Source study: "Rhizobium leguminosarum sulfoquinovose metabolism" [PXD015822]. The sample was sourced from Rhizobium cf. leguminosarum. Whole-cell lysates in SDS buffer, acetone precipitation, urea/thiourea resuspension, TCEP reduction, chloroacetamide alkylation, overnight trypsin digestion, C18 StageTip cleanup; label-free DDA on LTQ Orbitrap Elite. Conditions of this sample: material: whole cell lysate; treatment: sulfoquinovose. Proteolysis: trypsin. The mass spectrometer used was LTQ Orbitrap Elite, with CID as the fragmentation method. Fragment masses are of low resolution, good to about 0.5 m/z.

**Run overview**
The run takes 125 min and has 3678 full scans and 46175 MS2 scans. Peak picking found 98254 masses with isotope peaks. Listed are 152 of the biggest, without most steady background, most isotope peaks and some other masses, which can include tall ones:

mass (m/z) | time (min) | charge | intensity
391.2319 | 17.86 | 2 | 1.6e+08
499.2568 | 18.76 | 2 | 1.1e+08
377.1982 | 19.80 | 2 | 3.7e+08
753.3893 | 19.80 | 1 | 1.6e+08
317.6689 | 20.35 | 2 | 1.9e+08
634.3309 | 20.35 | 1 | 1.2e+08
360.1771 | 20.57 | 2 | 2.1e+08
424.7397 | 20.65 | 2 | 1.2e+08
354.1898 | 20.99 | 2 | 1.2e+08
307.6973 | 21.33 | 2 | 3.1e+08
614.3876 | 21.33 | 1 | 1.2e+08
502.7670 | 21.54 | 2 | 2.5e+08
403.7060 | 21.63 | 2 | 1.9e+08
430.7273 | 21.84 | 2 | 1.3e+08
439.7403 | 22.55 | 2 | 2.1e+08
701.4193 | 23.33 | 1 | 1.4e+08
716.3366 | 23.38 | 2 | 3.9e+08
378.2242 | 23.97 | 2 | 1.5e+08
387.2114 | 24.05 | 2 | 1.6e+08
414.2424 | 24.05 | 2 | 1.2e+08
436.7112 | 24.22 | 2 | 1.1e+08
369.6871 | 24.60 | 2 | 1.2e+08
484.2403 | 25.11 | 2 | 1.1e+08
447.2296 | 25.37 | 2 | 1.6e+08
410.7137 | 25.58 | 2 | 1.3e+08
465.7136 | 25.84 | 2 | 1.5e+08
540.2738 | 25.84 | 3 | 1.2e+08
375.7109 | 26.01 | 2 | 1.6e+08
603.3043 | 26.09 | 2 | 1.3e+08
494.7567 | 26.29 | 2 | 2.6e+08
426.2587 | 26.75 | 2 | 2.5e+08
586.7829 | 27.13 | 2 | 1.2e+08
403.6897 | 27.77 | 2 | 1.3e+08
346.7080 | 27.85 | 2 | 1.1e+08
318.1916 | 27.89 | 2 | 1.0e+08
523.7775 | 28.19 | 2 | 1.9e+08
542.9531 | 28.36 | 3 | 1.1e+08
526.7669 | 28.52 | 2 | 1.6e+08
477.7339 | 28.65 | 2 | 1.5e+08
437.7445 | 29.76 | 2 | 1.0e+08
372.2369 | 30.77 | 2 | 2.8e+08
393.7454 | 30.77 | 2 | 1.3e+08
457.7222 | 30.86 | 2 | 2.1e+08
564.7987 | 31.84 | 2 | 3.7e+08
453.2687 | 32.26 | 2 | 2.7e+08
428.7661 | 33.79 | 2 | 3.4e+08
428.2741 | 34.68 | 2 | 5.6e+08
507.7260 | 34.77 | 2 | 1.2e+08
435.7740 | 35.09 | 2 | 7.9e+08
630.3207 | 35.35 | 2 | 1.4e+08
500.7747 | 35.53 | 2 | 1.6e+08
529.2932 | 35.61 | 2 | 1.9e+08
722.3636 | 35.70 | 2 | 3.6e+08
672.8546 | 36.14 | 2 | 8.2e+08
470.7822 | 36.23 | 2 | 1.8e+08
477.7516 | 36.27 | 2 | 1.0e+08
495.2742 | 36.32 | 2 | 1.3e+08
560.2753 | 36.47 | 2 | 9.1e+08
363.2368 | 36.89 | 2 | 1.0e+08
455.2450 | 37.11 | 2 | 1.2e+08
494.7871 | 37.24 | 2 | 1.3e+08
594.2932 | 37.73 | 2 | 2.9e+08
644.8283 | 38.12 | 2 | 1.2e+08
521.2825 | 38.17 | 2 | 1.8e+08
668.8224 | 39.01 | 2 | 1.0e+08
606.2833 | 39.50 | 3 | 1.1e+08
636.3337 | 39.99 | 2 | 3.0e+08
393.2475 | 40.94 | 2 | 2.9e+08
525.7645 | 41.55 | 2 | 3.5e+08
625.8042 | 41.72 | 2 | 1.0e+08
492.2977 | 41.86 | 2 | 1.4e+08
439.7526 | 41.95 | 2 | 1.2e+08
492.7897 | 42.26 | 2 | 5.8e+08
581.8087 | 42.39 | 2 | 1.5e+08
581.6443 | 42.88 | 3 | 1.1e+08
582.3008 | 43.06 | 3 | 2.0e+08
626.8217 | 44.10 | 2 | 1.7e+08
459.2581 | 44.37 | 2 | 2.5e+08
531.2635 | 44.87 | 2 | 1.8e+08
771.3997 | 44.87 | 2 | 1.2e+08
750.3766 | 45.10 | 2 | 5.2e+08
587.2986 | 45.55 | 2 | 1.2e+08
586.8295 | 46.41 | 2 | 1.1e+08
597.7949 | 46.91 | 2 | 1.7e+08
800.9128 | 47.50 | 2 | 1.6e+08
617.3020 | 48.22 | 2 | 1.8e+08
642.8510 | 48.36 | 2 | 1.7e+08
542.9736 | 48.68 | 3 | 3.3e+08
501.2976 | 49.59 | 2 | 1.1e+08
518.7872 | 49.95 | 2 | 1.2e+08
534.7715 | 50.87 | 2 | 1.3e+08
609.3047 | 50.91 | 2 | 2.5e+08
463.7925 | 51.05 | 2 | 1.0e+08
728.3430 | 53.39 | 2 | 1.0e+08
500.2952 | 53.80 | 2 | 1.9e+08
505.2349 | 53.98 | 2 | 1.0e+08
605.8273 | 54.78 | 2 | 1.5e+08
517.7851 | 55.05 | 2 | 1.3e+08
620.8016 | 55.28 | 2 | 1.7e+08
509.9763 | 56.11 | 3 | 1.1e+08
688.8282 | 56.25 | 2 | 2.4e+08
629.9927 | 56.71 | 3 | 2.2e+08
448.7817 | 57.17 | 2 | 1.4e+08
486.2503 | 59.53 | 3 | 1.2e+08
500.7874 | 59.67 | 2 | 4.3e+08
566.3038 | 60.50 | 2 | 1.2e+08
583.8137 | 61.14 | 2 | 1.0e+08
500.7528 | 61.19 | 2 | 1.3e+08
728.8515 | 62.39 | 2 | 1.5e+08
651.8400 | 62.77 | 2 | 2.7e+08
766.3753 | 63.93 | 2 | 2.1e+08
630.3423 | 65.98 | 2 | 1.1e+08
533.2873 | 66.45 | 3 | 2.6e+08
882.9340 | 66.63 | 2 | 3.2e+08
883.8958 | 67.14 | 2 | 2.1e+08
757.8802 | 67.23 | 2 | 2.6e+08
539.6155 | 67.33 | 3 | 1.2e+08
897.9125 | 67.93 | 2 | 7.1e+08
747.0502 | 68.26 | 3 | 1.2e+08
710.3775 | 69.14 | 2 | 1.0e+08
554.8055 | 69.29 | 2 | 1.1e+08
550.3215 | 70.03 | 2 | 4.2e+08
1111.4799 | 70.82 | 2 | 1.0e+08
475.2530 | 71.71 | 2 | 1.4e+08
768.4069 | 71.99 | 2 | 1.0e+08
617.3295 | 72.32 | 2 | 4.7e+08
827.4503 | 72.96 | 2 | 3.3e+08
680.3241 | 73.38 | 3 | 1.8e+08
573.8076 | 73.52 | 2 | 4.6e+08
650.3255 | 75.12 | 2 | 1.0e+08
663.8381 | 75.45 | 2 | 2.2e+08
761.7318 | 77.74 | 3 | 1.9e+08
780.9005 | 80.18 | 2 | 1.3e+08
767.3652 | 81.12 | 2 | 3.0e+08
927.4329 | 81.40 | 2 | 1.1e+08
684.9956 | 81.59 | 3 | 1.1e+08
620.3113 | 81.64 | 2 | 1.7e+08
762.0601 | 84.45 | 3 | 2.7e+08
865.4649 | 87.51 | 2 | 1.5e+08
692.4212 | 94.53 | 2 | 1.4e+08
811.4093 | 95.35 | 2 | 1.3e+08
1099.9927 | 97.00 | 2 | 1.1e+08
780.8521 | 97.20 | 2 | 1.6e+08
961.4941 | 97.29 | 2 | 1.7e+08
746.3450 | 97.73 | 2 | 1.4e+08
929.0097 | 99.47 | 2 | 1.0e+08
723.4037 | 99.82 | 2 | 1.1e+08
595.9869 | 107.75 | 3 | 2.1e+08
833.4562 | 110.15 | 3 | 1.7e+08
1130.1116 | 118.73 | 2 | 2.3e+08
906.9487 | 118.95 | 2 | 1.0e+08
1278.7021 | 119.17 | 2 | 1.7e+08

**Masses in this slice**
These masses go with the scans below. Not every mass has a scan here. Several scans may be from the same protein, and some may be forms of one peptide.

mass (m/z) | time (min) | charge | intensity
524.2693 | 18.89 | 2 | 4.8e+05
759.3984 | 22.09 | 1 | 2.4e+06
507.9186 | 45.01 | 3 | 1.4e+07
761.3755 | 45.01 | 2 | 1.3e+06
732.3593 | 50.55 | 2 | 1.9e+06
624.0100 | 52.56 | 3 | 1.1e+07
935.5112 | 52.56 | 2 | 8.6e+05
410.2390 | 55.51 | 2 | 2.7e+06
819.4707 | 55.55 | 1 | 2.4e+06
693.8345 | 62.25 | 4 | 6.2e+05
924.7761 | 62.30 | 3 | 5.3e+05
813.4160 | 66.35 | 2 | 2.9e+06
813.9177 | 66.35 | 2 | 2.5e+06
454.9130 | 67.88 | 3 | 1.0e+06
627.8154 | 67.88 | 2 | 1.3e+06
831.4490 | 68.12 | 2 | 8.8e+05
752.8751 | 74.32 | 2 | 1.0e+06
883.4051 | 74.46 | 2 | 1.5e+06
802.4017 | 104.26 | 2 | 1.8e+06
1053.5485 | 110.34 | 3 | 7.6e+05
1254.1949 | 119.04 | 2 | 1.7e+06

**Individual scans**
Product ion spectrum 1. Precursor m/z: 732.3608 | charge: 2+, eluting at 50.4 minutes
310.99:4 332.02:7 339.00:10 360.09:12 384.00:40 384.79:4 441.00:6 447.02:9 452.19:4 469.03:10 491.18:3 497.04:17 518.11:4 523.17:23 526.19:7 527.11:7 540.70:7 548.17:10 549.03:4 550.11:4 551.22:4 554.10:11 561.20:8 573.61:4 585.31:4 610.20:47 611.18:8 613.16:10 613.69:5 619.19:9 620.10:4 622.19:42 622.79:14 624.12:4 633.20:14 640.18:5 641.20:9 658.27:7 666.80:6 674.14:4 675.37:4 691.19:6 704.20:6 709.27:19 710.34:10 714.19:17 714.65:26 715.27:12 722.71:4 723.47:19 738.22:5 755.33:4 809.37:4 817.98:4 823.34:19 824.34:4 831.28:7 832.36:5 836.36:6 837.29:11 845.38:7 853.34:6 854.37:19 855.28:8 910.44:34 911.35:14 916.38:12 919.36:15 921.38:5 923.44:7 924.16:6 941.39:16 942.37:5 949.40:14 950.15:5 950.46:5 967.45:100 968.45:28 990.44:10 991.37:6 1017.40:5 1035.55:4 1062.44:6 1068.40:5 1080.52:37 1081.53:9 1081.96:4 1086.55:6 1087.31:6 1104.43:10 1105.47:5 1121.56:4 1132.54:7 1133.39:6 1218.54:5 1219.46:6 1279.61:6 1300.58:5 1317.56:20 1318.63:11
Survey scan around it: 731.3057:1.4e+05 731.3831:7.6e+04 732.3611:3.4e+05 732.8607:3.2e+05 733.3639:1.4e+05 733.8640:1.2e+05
Peak identities:
360.09: y3
384.00: b3
497.04: b4
523.17: y4
526.19: a5
540.70: y10^2+
554.10: b5
610.20: y5
611.18: y5 M+1
622.19: y11^2+
641.20: b6
709.27: y6
710.34: y6 M+1
723.47: parent-H2O^2+
738.22: b7-NH3
755.33: b7
823.34: y7
824.34: y7 M+1
836.36: b8-H2O
837.29: b8-NH3
854.37: b8
855.28: b8 M+1
910.44: y8
911.35: y8 M+1
923.44: b9-H2O
941.39: b9
942.37: b9 M+1
949.40: y9-H2O
967.45: y9
968.45: y9 M+1
1062.44: y10-H2O
1080.52: y10
1081.53: y10 M+1
1104.43: b10
1105.47: b10 M+1
1218.54: b11
1300.58: b12-NH3
1317.56: b12
1318.63: b12 M+1
Matches:
  GYYLGSNVSYNVK, probability 0.99
From: Transcriptional regulator LdtR (ldtR, A0ACD5F8T3, Rhizobium leguminosarum)

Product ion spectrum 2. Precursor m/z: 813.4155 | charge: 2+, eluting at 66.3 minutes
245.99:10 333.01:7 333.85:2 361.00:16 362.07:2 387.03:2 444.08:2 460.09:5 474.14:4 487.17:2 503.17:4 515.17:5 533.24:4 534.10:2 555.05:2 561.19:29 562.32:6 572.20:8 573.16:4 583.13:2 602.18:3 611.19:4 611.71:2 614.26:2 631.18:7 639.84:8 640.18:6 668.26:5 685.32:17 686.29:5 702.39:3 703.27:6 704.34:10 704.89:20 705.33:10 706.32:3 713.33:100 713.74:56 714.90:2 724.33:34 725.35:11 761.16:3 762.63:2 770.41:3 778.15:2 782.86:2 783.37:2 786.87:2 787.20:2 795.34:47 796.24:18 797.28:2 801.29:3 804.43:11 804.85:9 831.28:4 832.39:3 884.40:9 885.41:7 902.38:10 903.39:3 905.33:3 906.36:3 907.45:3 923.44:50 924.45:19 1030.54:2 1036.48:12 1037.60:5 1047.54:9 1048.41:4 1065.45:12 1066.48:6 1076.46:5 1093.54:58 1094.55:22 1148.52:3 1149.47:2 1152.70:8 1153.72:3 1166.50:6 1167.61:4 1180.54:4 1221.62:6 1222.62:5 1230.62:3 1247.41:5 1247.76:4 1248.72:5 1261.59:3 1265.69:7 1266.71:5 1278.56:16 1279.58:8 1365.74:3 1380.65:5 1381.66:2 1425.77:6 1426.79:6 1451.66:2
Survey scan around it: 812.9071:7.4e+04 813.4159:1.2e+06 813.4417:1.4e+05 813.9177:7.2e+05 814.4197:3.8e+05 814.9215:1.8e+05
Peak identities:
245.99: y2
361.00: y3
362.07: y3 M+1
387.03: b4-H2O
460.09: y4
515.17: b5-H2O
533.24: b5
561.19: y5
572.20: b6-H2O
611.19: y11^2+
685.32: b7-H2O
703.27: b7
704.34: y13-H2O^2+
713.33: y13^2+
724.33: y6
725.35: y6 M+1
795.34: y7
796.24: y7 M+1
804.43: parent-H2O^2+
831.28: b8
884.40: b9-H2O
902.38: b9
903.39: b9 M+1
905.33: y8-H2O
923.44: y8
924.45: y8 M+1
1036.48: y9
1037.60: y9 M+1
1047.54: b10-H2O
1065.45: b10
1066.48: b10 M+1
1076.46: y10-NH3
1093.54: y10
1094.55: y10 M+1
1148.52: b11-H2O
1166.50: b11
1167.61: b11 M+1
1221.62: y11
1222.62: y11 M+1
1261.59: y12-NH3
1265.69: b12
1266.71: b12 M+1
1278.56: y12
1279.58: y12 M+1
1380.65: b13
1381.66: b13 M+1
1425.77: y13
1426.79: y13 M+1
1451.66: b14
Matches:
  TVFGQGLQAYTVDAR, probability 0.99
From: Phosphogluconate dehydratase (edd, A0A179BGM5, Rhizobium leguminosarum)

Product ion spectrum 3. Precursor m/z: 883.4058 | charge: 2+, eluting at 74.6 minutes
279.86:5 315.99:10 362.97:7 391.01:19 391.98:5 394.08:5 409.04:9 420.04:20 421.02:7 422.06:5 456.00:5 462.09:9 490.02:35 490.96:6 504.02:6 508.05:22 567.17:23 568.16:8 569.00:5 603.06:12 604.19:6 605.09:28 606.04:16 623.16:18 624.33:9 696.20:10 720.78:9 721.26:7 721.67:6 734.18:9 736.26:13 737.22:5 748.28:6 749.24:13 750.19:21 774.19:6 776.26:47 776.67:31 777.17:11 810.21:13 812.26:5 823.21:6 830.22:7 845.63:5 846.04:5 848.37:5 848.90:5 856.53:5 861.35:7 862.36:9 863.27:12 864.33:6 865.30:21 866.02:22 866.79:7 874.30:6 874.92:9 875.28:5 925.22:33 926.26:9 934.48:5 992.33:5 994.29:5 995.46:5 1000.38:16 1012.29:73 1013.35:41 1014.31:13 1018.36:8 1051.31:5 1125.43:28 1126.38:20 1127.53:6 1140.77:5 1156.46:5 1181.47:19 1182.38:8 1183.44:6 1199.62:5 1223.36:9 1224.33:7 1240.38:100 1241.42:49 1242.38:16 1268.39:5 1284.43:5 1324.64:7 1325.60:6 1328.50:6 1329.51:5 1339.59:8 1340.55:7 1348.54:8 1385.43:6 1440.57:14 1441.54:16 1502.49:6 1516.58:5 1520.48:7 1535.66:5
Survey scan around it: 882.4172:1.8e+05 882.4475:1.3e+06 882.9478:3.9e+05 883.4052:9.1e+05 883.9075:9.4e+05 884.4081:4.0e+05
Peak identities:
362.97: y3
409.04: b4-H2O
420.04: y4
421.02: y4 M+1
508.05: b5-H2O
567.17: y5
568.16: y5 M+1
623.16: b6-H2O
624.33: b6-H2O M+1
696.20: y6
720.78: y13^2+
736.26: b7-H2O
810.21: y7
874.30: parent-H2O^2+
925.22: y8
926.26: y8 M+1
994.29: y9-H2O
1012.29: y9
1013.35: y9 M+1
1125.43: y10
1126.38: y10 M+1
1181.47: b11-H2O
1223.36: y11-NH3
1224.33: y11-NH3 M+1
1240.38: y11
1241.42: y11 M+1
1328.50: b12-H2O
1339.59: y12
1340.55: y12 M+1
1385.43: b13-H2O
1440.57: y13
1441.54: y13 M+1
1516.58: b14-H2O
Matches:
  EPVTVDLSDNEFGMGR, probability 0.99
From: Phosphogluconate dehydratase (edd, A0A179BGM5, Rhizobium leguminosarum)

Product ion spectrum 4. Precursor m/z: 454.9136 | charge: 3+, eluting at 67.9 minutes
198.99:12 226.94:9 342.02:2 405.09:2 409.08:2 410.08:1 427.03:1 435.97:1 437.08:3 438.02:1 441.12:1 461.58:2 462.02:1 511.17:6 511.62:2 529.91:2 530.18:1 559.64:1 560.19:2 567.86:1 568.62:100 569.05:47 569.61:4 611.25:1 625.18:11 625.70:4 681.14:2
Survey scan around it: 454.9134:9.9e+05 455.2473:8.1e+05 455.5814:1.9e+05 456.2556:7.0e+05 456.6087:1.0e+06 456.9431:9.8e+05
Peak identities:
198.99: a2
226.94: b2
437.08: y3
438.02: y3 M+1
461.58: y7^2+
511.17: y8^2+
568.62: y9^2+
625.18: y10^2+
681.14: y5
Matches:
  LLDVIKDEFDR, probability 0.99
From: Transcriptional regulator LdtR (ldtR, A0ACD5F8T3, Rhizobium leguminosarum)

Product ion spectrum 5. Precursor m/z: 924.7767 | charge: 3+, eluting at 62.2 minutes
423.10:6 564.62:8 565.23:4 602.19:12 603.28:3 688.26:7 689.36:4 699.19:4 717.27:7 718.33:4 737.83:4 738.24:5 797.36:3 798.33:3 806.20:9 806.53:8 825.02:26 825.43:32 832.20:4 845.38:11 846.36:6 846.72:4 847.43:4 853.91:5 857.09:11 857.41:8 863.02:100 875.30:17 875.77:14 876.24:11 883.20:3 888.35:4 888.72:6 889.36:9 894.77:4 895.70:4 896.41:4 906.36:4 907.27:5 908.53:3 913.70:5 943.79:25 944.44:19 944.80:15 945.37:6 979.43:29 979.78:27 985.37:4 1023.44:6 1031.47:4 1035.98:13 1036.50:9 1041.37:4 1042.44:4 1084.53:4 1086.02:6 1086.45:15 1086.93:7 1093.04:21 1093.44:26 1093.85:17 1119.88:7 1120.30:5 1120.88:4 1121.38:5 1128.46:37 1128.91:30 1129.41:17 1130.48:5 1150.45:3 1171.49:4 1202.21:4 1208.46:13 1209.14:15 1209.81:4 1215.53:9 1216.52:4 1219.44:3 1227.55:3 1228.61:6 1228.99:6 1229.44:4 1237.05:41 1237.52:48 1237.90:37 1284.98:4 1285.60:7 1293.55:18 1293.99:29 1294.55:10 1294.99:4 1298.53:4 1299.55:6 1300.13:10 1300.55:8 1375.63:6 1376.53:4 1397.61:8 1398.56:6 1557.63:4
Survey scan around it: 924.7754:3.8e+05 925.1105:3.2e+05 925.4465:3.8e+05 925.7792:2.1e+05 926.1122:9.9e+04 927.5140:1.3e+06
Peak identities:
602.19: y6
603.28: y6 M+1
717.27: y7
718.33: y7 M+1
737.83: y14^2+
797.36: b8-H2O
806.20: y23^3+
825.43: y24^3+
845.38: y8
846.36: y8 M+1
863.02: y25^3+
875.30: y17^2+
943.79: y18^2+
979.43: y19^2+
1023.44: b10
1031.47: y10
1035.98: y20^2+
1086.45: b21^2+
1093.44: y21^2+
1128.91: y22^2+
1208.46: y23^2+
1215.53: y12
1216.52: y12 M+1
1227.55: b12
1237.52: y24^2+
1293.99: y25^2+
1298.53: b13
1375.63: y13
1376.53: y13 M+1
1397.61: b14
1398.56: b14 M+1
1557.63: b15
Matches:
  SVLGC(+57.02)ANLAHGFAVC(+57.02)SPADKDALAGDR, probability 0.99
From: Phosphogluconate dehydratase (edd, A0A179BGM5, Rhizobium leguminosarum)

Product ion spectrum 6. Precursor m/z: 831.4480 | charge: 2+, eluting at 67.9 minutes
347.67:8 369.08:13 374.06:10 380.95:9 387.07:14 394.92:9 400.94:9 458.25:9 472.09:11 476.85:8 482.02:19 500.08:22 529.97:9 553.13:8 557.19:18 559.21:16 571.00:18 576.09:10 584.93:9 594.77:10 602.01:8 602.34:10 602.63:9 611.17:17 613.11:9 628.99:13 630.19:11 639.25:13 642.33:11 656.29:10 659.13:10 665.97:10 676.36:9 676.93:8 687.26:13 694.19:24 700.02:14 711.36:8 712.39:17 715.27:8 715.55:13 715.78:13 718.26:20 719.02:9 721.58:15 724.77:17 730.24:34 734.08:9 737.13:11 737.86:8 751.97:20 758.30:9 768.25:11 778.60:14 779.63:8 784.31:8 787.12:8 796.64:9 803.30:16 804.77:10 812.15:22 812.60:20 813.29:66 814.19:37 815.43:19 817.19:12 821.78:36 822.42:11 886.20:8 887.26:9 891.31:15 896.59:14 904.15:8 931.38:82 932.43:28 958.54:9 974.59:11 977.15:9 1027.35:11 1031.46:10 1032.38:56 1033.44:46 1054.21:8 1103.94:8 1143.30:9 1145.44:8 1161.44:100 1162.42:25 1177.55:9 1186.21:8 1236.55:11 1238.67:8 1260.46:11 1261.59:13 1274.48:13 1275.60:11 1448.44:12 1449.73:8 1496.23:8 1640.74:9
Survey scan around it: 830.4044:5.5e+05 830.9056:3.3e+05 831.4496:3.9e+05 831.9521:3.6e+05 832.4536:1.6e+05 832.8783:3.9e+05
Peak identities:
369.08: b4-H2O
374.06: y4
387.07: b4
472.09: a5
500.08: b5
559.21: y6
611.17: b6-H2O
687.26: y7
724.77: y14^2+
730.24: b7
821.78: parent-H2O^2+
931.38: y9
932.43: y9 M+1
1032.38: y10
1033.44: y10 M+1
1145.44: a11
1161.44: y11
1162.42: y11 M+1
1274.48: y12
1275.60: y12 M+1
Matches:
  VLSSIETPFQANGGLK isolated at M+1, probability 0.99
From: Phosphogluconate dehydratase (edd, A0A179BGM5, Rhizobium leguminosarum)

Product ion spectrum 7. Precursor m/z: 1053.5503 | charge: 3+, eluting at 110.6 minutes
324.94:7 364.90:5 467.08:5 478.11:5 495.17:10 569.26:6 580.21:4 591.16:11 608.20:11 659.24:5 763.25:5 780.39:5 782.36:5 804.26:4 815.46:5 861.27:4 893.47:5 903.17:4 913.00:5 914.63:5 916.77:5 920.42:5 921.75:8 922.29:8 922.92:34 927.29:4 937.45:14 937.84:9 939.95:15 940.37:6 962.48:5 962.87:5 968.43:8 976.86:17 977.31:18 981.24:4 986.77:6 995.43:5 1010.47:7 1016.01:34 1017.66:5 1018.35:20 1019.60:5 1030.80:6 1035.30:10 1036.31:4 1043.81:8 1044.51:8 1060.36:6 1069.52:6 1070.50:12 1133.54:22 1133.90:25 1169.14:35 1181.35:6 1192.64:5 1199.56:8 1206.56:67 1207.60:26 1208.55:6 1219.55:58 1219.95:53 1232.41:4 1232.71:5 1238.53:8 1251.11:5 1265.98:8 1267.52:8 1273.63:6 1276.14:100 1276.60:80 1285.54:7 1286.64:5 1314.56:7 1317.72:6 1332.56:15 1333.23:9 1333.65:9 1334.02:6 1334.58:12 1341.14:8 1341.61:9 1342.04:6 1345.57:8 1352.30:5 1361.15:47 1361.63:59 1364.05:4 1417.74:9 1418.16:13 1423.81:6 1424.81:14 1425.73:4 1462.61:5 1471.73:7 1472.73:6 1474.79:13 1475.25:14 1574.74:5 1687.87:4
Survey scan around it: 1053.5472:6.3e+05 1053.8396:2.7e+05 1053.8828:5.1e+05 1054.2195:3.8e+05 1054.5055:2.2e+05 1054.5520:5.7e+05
Peak identities:
495.17: b5
569.26: y5
608.20: b6
893.47: b9
913.00: b17^2+
937.45: y16^2+
962.48: y8
977.31: b18^2+
1016.01: y27^3+
1133.90: y19^2+
1169.14: y20^2+
1206.56: y10
1207.60: y10 M+1
1219.55: y21^2+
1276.14: y22^2+
1285.54: b12
1286.64: b12 M+1
1317.72: y11-NH3
1332.56: y23^2+
1334.58: y11
1361.63: y24^2+
1418.16: y25^2+
1471.73: y12
1472.73: y12 M+1
1475.25: y26^2+
1687.87: b16
Matches:
  IPNLGIITAYNDMLSAHQPFETYPAIIR, probability 0.65
  IPNIGIITAYNDMLSAHQPFETYPAIIR, probability 0.30
Mass alone cannot separate the I and L versions.
From: Phosphogluconate dehydratase (edd, A0A179BGM5, Rhizobium leguminosarum)

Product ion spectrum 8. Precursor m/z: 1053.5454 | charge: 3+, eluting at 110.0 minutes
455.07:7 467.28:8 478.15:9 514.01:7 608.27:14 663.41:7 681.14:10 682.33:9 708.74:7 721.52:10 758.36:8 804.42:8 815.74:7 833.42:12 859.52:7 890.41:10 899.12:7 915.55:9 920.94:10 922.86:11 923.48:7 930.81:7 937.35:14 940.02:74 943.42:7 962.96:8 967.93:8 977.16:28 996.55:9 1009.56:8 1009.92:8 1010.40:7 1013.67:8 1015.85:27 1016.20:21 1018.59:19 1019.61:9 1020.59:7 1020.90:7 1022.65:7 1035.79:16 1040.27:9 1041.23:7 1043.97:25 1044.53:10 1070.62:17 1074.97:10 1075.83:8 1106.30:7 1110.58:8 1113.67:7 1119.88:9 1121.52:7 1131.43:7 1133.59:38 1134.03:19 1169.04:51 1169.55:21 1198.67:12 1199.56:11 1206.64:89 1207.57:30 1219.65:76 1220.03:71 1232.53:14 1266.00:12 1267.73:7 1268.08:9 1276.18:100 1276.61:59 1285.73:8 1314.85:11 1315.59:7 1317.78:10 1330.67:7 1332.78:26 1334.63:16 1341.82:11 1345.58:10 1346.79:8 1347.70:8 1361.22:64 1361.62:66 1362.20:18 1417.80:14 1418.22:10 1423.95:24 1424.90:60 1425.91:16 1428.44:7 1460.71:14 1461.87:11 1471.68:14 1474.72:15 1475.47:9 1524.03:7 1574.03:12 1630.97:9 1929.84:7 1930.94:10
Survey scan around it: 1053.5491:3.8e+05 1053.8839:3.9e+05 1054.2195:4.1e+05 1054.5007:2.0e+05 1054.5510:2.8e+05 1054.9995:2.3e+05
Peak identities:
467.28: a5
608.27: b6
721.52: b7
804.42: b8-H2O
815.74: y14^2+
833.42: y7
937.35: y16^2+
977.16: b18^2+
1016.20: y27^3+
1133.59: y19^2+
1169.04: y20^2+
1206.64: y10
1207.57: y10 M+1
1219.65: y21^2+
1276.18: y22^2+
1285.73: b12
1317.78: y11-NH3
1332.78: y23^2+
1334.63: y11
1361.62: y24^2+
1417.80: y25^2+
1471.68: y12
1474.72: y26^2+
Matches:
  IPNLGIITAYNDMLSAHQPFETYPAIIR, probability 0.65
  IPNIGIITAYNDMLSAHQPFETYPAIIR, probability 0.30
Mass alone cannot separate the I and L versions.
From: Phosphogluconate dehydratase (edd, A0A179BGM5, Rhizobium leguminosarum)

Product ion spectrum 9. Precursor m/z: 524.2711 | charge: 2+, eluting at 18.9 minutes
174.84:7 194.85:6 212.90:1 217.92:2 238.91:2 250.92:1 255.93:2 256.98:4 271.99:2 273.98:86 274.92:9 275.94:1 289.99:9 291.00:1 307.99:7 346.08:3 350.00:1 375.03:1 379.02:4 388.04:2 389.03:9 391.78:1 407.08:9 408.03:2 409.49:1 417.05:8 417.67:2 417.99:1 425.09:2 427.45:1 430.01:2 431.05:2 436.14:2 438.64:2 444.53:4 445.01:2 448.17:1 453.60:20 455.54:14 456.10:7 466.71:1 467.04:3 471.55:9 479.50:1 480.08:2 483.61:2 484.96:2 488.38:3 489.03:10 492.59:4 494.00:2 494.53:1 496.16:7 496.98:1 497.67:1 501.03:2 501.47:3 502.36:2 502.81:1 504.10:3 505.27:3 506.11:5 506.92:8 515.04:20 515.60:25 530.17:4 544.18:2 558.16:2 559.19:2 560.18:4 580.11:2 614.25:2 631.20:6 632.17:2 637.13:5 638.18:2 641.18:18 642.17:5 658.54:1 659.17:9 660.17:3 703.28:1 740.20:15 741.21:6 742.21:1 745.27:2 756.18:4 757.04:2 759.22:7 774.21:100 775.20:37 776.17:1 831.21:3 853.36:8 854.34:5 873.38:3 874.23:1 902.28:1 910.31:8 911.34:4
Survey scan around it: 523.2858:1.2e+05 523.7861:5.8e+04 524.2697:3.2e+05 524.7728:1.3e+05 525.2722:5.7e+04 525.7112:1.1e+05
Peak identities:
194.85: b2
256.98: y2-NH3
273.98: y2
289.99: b3-H2O
307.99: b3
389.03: y3
407.08: b4
408.03: b4 M+1
455.54: y8^2+
504.10: y4
515.04: parent-H2O^2+
544.18: b5
631.20: a6
641.18: y5
642.17: y5 M+1
659.17: b6
660.17: b6 M+1
740.20: y6
741.21: y6 M+1
756.18: b7-H2O
757.04: b7-H2O M+1
774.21: b7
775.20: b7 M+1
853.36: y7
854.34: y7 M+1
873.38: b8
874.23: b8 M+1
910.31: y8
911.34: y8 M+1
Matches:
  HGLVHDDVR, probability 0.99
From: Phosphogluconate dehydratase (edd, A0A179BGM5, Rhizobium leguminosarum)

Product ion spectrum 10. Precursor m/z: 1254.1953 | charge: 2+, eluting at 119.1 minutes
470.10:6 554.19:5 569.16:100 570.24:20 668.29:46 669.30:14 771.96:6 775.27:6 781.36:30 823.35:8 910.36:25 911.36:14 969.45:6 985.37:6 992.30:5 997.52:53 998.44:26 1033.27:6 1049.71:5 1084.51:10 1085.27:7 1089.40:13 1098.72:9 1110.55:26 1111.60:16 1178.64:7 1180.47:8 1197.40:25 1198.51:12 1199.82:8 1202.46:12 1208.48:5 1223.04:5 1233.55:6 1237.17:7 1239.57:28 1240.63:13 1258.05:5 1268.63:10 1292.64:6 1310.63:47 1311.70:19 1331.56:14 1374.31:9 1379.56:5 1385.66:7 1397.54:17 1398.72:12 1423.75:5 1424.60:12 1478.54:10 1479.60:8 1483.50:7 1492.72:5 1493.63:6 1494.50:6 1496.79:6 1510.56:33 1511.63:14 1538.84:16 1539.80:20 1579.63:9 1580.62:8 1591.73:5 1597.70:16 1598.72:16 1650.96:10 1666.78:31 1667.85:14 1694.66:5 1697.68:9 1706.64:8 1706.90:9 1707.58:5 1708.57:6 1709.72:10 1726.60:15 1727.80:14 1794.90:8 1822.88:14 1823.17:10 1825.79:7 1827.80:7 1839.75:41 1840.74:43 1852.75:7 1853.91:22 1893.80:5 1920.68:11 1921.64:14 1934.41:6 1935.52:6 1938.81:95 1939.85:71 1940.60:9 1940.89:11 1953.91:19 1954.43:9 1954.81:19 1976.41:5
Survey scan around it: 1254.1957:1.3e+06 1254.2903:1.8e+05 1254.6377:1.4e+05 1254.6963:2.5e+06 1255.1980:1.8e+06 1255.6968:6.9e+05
Peak identities:
554.19: b6
569.16: y5
570.24: y5 M+1
668.29: y6
669.30: y6 M+1
781.36: y7
823.35: b8-H2O
910.36: y8
911.36: y8 M+1
969.45: b9
997.52: y9
998.44: y9 M+1
1084.51: b10
1110.55: y10
1111.60: y10 M+1
1180.47: b11-NH3
1197.40: b11
1198.51: b11 M+1
1239.57: y11
1240.63: y11 M+1
1268.63: b12
1292.64: y12-H2O
1310.63: y12
1311.70: y12 M+1
1379.56: b13-H2O
1397.54: b13
1398.72: b13 M+1
1423.75: y13
1492.72: b14-H2O
1493.63: b14-NH3
1494.50: b14-NH3 M+1
1510.56: b14
1511.63: b14 M+1
1538.84: y14
1579.63: b15-H2O
1597.70: b15
1598.72: b15 M+1
1666.78: y15
1667.85: y15 M+1
1708.57: b16-H2O
1709.72: b16-NH3
1726.60: b16
1839.75: b17
1840.74: b17 M+1
1852.75: y16
1938.81: b18
1939.85: b18 M+1
1953.91: y17
Matches:
  AAGIQLTWQDIAELSEIVPLLAR, probability 0.99
From: Phosphogluconate dehydratase (edd, A0A179BGM5, Rhizobium leguminosarum)

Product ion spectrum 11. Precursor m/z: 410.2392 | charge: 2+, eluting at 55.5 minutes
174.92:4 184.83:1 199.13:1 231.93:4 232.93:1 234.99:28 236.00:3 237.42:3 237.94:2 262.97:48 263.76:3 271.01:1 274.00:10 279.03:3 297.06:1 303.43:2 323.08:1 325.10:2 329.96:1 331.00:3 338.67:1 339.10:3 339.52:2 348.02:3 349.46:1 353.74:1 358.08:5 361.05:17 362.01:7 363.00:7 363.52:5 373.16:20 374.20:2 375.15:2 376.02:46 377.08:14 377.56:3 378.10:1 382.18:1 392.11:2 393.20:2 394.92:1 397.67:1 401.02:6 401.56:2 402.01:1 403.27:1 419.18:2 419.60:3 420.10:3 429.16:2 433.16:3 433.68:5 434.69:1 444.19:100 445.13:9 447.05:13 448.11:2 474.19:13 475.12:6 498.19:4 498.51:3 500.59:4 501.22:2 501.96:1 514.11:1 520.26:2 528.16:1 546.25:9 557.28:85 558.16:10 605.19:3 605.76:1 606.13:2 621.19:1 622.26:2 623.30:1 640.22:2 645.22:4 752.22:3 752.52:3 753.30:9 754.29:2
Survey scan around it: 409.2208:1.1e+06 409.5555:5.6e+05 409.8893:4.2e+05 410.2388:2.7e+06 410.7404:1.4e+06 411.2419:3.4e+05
Peak identities:
174.92: y1
234.99: a2
262.97: b2
274.00: y2
348.02: a3
358.08: b3-H2O
373.16: y3
374.20: y3 M+1
376.02: b3
377.08: b3 M+1
429.16: b4-H2O
444.19: y4
445.13: y4 M+1
447.05: b4
448.11: b4 M+1
546.25: b5
557.28: y5
558.16: y5 M+1
645.22: b6
Matches:
  DFIAVVR, probability 0.98
From: Phosphogluconate dehydratase (edd, A0A179BGM5, Rhizobium leguminosarum)

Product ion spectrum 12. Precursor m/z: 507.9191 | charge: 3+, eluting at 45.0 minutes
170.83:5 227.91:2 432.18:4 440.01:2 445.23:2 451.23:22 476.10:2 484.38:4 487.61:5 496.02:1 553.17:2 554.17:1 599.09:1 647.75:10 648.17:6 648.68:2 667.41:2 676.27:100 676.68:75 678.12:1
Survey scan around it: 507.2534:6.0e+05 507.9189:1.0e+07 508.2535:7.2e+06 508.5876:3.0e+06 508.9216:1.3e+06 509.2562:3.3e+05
Peak identities:
170.83: b2
432.18: y12^3+
440.01: y3
451.23: y13^3+
484.38: y14^3+
647.75: y12^2+
676.27: y13^2+
Matches:
  AVGPSDQGASVLFHH, probability 0.90
From: Phosphogluconate dehydratase (edd, A0A179BGM5, Rhizobium leguminosarum)

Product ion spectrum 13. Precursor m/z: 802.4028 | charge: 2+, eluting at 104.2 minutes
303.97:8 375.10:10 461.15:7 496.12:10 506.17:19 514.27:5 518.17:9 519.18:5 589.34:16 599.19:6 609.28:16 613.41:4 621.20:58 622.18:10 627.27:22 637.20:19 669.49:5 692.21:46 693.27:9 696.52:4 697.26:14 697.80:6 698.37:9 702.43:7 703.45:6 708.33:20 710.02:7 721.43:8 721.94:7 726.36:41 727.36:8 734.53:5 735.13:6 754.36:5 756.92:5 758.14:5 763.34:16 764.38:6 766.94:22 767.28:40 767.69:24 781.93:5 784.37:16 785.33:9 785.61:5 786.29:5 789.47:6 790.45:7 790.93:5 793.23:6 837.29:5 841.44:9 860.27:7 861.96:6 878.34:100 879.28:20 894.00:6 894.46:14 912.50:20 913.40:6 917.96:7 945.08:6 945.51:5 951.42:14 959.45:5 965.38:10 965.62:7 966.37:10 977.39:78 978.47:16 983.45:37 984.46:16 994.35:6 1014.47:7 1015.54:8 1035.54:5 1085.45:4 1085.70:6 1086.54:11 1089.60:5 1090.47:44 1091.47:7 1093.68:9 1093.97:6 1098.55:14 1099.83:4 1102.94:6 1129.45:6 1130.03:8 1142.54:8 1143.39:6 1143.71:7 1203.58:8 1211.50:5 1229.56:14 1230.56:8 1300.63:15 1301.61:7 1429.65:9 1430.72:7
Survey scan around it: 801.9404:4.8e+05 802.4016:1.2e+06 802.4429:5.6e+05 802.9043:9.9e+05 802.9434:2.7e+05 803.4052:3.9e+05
Peak identities:
303.97: y2
375.10: y3
506.17: y4
514.27: b5
609.28: b6-H2O
621.20: y5
622.18: y5 M+1
627.27: b6
692.21: y6
693.27: y6 M+1
708.33: b7-H2O
726.36: b7
727.36: b7 M+1
763.34: y7
764.38: y7 M+1
841.44: b8
860.27: y8-H2O
878.34: y8
879.28: y8 M+1
894.46: b9-H2O
912.50: b9
913.40: b9 M+1
959.45: y9-H2O
977.39: y9
978.47: y9 M+1
983.45: b10
984.46: b10 M+1
1090.47: y10
1091.47: y10 M+1
1098.55: b11
1203.58: y11
1211.50: b12-H2O
1229.56: b12
1230.56: b12 M+1
1300.63: b13
1301.61: b13 M+1
1429.65: b14
1430.72: b14 M+1
Matches:
  GTLELLVDAADMAER, probability 0.99
From: Phosphogluconate dehydratase (edd, A0A179BGM5, Rhizobium leguminosarum)

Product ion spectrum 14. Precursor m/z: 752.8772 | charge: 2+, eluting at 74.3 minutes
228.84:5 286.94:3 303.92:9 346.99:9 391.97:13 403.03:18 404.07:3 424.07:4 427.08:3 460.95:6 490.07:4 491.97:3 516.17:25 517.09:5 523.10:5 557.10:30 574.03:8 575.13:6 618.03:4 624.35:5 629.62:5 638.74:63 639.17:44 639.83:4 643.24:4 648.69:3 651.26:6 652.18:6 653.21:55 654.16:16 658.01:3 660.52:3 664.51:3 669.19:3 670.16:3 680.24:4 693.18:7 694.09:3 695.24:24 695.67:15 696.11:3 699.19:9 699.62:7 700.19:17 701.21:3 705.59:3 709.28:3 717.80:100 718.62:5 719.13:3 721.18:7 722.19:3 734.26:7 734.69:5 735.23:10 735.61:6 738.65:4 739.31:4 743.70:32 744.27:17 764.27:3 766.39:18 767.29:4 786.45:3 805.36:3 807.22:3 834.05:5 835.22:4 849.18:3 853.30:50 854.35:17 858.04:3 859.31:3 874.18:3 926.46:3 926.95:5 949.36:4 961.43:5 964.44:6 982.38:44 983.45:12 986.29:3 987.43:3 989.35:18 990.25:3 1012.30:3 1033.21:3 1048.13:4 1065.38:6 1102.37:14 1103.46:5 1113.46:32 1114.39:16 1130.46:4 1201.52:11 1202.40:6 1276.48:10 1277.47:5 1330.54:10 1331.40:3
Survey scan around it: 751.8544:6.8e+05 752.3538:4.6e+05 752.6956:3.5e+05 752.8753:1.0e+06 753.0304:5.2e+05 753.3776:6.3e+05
Peak identities:
303.92: y2
391.97: b3
403.03: y3
404.07: y3 M+1
516.17: y4
517.09: y4 M+1
523.10: b4
557.10: y9^2+
638.74: y10^2+
652.18: b5
653.21: y5
654.16: y5 M+1
695.24: y11^2+
721.18: b6-H2O
722.19: b6-H2O M+1
743.70: parent-H2O^2+
766.39: y6
767.29: y6 M+1
853.30: y7
854.35: y7 M+1
964.44: y8-H2O
982.38: y8
983.45: y8 M+1
989.35: b8
990.25: b8 M+1
1102.37: b9
1103.46: b9 M+1
1113.46: y9
1114.39: y9 M+1
1201.52: b10
1202.40: b10 M+1
1276.48: y10
1277.47: y10 M+1
1330.54: b11
1331.40: b11 M+1
Matches:
  DLYMESLHLVER, probability 0.99
From: Transcriptional regulator LdtR (ldtR, A0ACD5F8T3, Rhizobium leguminosarum)

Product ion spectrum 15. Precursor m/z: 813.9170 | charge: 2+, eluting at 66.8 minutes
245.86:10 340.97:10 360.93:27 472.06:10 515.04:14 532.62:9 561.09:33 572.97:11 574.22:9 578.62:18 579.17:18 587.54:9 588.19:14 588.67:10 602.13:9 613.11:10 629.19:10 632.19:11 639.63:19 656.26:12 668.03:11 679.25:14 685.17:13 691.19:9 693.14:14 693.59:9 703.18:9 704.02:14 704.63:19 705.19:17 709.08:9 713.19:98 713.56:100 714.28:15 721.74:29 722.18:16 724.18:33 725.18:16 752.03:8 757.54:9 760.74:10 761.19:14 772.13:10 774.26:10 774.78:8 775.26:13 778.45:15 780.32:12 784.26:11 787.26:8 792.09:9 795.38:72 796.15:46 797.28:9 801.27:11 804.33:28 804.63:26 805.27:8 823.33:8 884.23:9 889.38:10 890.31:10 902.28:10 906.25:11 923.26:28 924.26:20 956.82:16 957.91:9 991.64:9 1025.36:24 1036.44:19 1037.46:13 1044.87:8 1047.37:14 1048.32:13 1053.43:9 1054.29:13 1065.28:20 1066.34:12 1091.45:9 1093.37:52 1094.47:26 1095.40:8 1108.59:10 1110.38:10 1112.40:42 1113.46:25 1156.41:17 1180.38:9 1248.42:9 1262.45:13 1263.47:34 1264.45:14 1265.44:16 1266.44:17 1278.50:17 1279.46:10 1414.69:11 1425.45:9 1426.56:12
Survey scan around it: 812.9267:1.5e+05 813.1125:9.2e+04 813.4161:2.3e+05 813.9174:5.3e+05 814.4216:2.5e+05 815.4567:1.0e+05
Peak identities:
245.86: y2
360.93: y3
515.04: b5-H2O
561.09: y5
639.63: y12^2+
685.17: b7-H2O
703.18: b7
713.56: y13^2+
724.18: y6
725.18: y6 M+1
795.38: y7
804.33: parent-H2O^2+
902.28: b9
906.25: y8-NH3
923.26: y8
924.26: y8 M+1
1036.44: y9
1037.46: y9 M+1
1047.37: b10-H2O
1065.28: b10
1066.34: b10 M+1
1093.37: y10
1094.47: y10 M+1
1248.42: b12-NH3
1265.44: b12
1278.50: y12
1279.46: y12 M+1
1425.45: y13
Matches:
  TVFGQGLQAYTVDAR isolated at M+1, probability 0.99
From: Phosphogluconate dehydratase (edd, A0A179BGM5, Rhizobium leguminosarum)

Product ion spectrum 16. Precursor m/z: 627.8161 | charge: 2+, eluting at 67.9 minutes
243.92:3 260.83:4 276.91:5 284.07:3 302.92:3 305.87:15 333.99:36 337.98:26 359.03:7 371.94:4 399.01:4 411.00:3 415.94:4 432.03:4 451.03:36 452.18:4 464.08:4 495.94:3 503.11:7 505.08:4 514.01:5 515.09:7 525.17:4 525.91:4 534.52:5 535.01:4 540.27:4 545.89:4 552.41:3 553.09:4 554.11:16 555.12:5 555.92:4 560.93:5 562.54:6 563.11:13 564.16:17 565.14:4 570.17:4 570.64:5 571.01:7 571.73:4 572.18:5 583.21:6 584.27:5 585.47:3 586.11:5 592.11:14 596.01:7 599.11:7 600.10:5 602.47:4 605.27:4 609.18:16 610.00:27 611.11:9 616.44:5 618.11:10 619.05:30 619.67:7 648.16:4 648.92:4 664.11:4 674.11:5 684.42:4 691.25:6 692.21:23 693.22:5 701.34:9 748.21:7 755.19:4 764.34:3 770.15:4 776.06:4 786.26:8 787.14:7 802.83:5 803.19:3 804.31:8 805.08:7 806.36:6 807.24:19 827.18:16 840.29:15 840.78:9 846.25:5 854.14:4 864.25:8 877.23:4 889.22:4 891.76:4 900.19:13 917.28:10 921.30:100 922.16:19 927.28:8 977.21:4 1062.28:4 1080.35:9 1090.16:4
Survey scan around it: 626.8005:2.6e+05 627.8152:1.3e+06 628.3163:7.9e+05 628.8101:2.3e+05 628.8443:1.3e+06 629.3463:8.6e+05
Peak identities:
305.87: a2
333.99: b2
337.98: y2
451.03: y3
452.18: y3 M+1
554.11: y8^2+
563.11: b4
564.16: y4
565.14: y4 M+1
619.05: parent-H2O^2+
674.11: b5-NH3
692.21: y5
693.22: y5 M+1
786.26: b6-H2O
804.31: b6
807.24: y6
900.19: b7-NH3
917.28: b7
921.30: y7
922.16: y7 M+1
1080.35: b8
Matches:
  FWNDQILYR, probability 0.99
From: Transcriptional regulator LdtR (ldtR, A0ACD5F8T3, Rhizobium leguminosarum)

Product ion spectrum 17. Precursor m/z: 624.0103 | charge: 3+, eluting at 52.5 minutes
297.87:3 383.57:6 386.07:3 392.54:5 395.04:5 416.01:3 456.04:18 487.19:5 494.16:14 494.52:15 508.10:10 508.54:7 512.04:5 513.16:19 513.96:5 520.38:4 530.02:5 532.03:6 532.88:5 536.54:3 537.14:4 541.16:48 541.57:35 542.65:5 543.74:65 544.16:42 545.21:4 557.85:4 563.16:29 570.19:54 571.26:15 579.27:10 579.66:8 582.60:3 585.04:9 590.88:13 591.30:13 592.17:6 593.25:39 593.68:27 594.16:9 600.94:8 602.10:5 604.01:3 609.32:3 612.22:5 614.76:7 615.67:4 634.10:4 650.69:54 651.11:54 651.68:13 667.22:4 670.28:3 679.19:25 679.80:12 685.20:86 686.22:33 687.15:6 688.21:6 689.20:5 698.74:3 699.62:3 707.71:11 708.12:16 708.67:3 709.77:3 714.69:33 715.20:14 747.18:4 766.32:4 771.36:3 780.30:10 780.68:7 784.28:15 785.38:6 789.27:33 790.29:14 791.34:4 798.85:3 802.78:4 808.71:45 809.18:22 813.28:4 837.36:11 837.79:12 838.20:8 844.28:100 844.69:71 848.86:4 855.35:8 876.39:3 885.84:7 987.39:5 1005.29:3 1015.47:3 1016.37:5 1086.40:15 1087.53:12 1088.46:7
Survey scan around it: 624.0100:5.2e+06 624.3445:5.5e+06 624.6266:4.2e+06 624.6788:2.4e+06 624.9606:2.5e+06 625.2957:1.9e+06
Peak identities:
456.04: y4
508.10: b10^2+
513.16: y5
541.16: y11^2+
543.74: b11^2+
570.19: y6
571.26: y6 M+1
593.25: b12^2+
651.11: b13^2+
667.22: y7-H2O
679.19: b14^2+
685.20: y7
686.22: y7 M+1
708.12: b15^2+
709.77: y14^2+
784.28: y8
785.38: y8 M+1
789.27: b8
790.29: b8 M+1
837.79: y17^2+
855.35: y9
885.84: y18^2+
1015.47: b10
1086.40: b11
1087.53: b11 M+1
Matches:
  VPAAIHVTPEAVDGGPIAR, probability 0.99
From: Phosphogluconate dehydratase (edd, A0A179BGM5, Rhizobium leguminosarum)

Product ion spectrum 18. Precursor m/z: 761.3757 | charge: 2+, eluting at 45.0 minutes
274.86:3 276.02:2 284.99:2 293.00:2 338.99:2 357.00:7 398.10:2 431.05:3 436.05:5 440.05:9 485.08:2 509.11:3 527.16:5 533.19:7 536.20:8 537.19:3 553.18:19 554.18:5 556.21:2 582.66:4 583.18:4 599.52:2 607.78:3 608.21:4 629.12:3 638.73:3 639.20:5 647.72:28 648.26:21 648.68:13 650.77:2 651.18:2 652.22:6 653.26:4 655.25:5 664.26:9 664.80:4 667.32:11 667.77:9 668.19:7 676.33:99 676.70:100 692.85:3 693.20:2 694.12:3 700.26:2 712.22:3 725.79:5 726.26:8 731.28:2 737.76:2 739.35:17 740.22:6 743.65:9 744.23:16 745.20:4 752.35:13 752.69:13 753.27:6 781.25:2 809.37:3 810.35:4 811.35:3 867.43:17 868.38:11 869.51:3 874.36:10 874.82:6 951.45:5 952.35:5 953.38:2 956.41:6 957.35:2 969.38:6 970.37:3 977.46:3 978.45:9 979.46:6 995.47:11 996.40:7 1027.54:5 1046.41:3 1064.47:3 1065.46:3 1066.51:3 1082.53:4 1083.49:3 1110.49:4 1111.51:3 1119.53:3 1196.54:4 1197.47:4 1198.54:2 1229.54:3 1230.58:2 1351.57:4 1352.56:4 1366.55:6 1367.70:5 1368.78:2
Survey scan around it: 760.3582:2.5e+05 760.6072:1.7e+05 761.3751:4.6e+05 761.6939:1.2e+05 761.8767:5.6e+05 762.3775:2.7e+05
Same neutral mass as scan 12, in a different charge state and at about the same time. The peaks in common include scan 12's y3, y12^2+ and y13^2+.
Peak identities:
293.00: y2
440.05: y3
509.11: b6-H2O
527.16: b6
553.18: y4
554.18: y4 M+1
647.72: y12^2+
655.25: b7
667.32: y13-H2O^2+
676.70: y13^2+
712.22: b8
726.26: y14^2+
739.35: y6
740.22: y6 M+1
752.35: parent-H2O^2+
810.35: y7
811.35: y7 M+1
867.43: y8
868.38: y8 M+1
951.45: b11-H2O
952.35: b11-NH3
953.38: b11-NH3 M+1
969.38: b11
970.37: b11 M+1
977.46: y9-H2O
978.45: y9-NH3
979.46: y9-NH3 M+1
995.47: y9
996.40: y9 M+1
1064.47: b12-H2O
1082.53: b12
1083.49: b12 M+1
1110.49: y10
1111.51: y10 M+1
1229.54: b13
1230.58: b13 M+1
1351.57: y13
1366.55: b14
1367.70: b14 M+1
Matches:
  AVGPSDQGASVLFHH, probability 0.99
From: Phosphogluconate dehydratase (edd, A0A179BGM5, Rhizobium leguminosarum)

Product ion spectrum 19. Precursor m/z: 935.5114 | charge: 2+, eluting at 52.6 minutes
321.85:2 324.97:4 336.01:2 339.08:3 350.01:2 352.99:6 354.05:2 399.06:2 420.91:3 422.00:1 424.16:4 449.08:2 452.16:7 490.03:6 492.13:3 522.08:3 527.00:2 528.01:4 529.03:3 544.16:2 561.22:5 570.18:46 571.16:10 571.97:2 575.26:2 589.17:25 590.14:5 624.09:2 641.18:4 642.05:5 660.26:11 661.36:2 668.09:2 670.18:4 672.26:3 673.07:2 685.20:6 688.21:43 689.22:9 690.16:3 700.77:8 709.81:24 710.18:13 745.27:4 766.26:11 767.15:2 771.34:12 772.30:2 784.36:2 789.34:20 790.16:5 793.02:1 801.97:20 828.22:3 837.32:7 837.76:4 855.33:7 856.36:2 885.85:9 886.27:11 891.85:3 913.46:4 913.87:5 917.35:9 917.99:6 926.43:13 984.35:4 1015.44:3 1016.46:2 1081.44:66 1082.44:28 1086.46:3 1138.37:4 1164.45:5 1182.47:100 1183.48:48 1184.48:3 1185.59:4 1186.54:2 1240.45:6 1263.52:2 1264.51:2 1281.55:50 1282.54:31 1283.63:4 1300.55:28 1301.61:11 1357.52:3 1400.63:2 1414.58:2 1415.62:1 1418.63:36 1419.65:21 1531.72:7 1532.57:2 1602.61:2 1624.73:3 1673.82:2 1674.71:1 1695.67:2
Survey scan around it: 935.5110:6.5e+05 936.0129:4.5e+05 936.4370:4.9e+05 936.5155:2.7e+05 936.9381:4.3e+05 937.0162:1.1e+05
Same neutral mass as scan 17, in a different charge state and at about the same time. Recurring here: scan 17's b10, b11, y6, y7, y8, y9, y14^2+ and y18^2+.
Peak identities:
339.08: b4
424.16: a5
452.16: b5
561.22: a6
570.18: y6
589.17: b6
590.14: b6 M+1
641.18: y13^2+
660.26: a7
670.18: b7-H2O
685.20: y7
688.21: b7
689.22: b7 M+1
709.81: y14^2+
766.26: y8-H2O or y15^2+
771.34: b8-H2O
784.36: y8
789.34: b8
790.16: b8 M+1
801.97: y16^2+
855.33: y9
856.36: y9 M+1
885.85: y18^2+
926.43: parent-H2O^2+
984.35: y10
1015.44: b10
1016.46: b10 M+1
1081.44: y11
1082.44: y11 M+1
1086.46: b11
1164.45: y12-H2O
1182.47: y12
1183.48: y12 M+1
1185.59: b12
1186.54: b12 M+1
1263.52: y13-H2O
1281.55: y13
1282.54: y13 M+1
1300.55: b13
1301.61: b13 M+1
1357.52: b14
1400.63: y14-H2O
1414.58: b15
1415.62: b15 M+1
1418.63: y14
1419.65: y14 M+1
1531.72: y15
1532.57: y15 M+1
1624.73: b17
1673.82: y17
1674.71: y17 M+1
Matches:
  VPAAIHVTPEAVDGGPIAR, probability 0.99
From: Phosphogluconate dehydratase (edd, A0A179BGM5, Rhizobium leguminosarum)

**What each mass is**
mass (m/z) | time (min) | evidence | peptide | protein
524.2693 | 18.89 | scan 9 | HGLVHDDVR | edd
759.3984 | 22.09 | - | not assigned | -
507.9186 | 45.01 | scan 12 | AVGPSDQGASVLFHH | edd
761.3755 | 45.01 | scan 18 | AVGPSDQGASVLFHH | edd
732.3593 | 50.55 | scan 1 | GYYLGSNVSYNVK | ldtR
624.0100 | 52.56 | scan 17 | VPAAIHVTPEAVDGGPIAR | edd
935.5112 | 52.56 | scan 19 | VPAAIHVTPEAVDGGPIAR | edd
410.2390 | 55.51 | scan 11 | DFIAVVR | edd
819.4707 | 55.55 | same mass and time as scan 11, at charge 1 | DFIAVVR | edd
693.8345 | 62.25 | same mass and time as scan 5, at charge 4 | SVLGC(+57.02)ANLAHGFAVC(+57.02)SPADKDALAGDR | edd
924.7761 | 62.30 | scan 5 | SVLGC(+57.02)ANLAHGFAVC(+57.02)SPADKDALAGDR | edd
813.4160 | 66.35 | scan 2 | TVFGQGLQAYTVDAR | edd
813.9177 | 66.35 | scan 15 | TVFGQGLQAYTVDAR isolated at M+1 | edd
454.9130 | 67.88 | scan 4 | LLDVIKDEFDR | ldtR
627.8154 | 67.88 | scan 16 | FWNDQILYR | ldtR
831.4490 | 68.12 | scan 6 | VLSSIETPFQANGGLK isolated at M+1 | edd
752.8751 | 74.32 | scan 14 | DLYMESLHLVER | ldtR
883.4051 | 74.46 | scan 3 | EPVTVDLSDNEFGMGR | edd
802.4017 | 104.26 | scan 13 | GTLELLVDAADMAER | edd
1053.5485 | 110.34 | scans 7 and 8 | IPNLGIITAYNDMLSAHQPFETYPAIIR (I or L uncertain) | edd
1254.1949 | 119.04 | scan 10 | AAGIQLTWQDIAELSEIVPLLAR | edd

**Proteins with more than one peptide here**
- Scans 1, 4, 14 and 16: 4 peptides of Transcriptional regulator LdtR (ldtR, A0ACD5F8T3, Rhizobium leguminosarum). These scans cover residues 23-34, 39-49, 80-92 and 162-170 of its 171 residues.
- Scans 2, 3, 5, 6, 7, 8, 9, 10, 11, 12, 13, 15, 17, 18 and 19: 11 peptides of Phosphogluconate dehydratase (edd, A0A179BGM5, Rhizobium leguminosarum). These scans cover residues 40-94, 315-337, 365-388, 409-424, 472-478, 522-540, 554-584 and 593-607 of its 607 residues.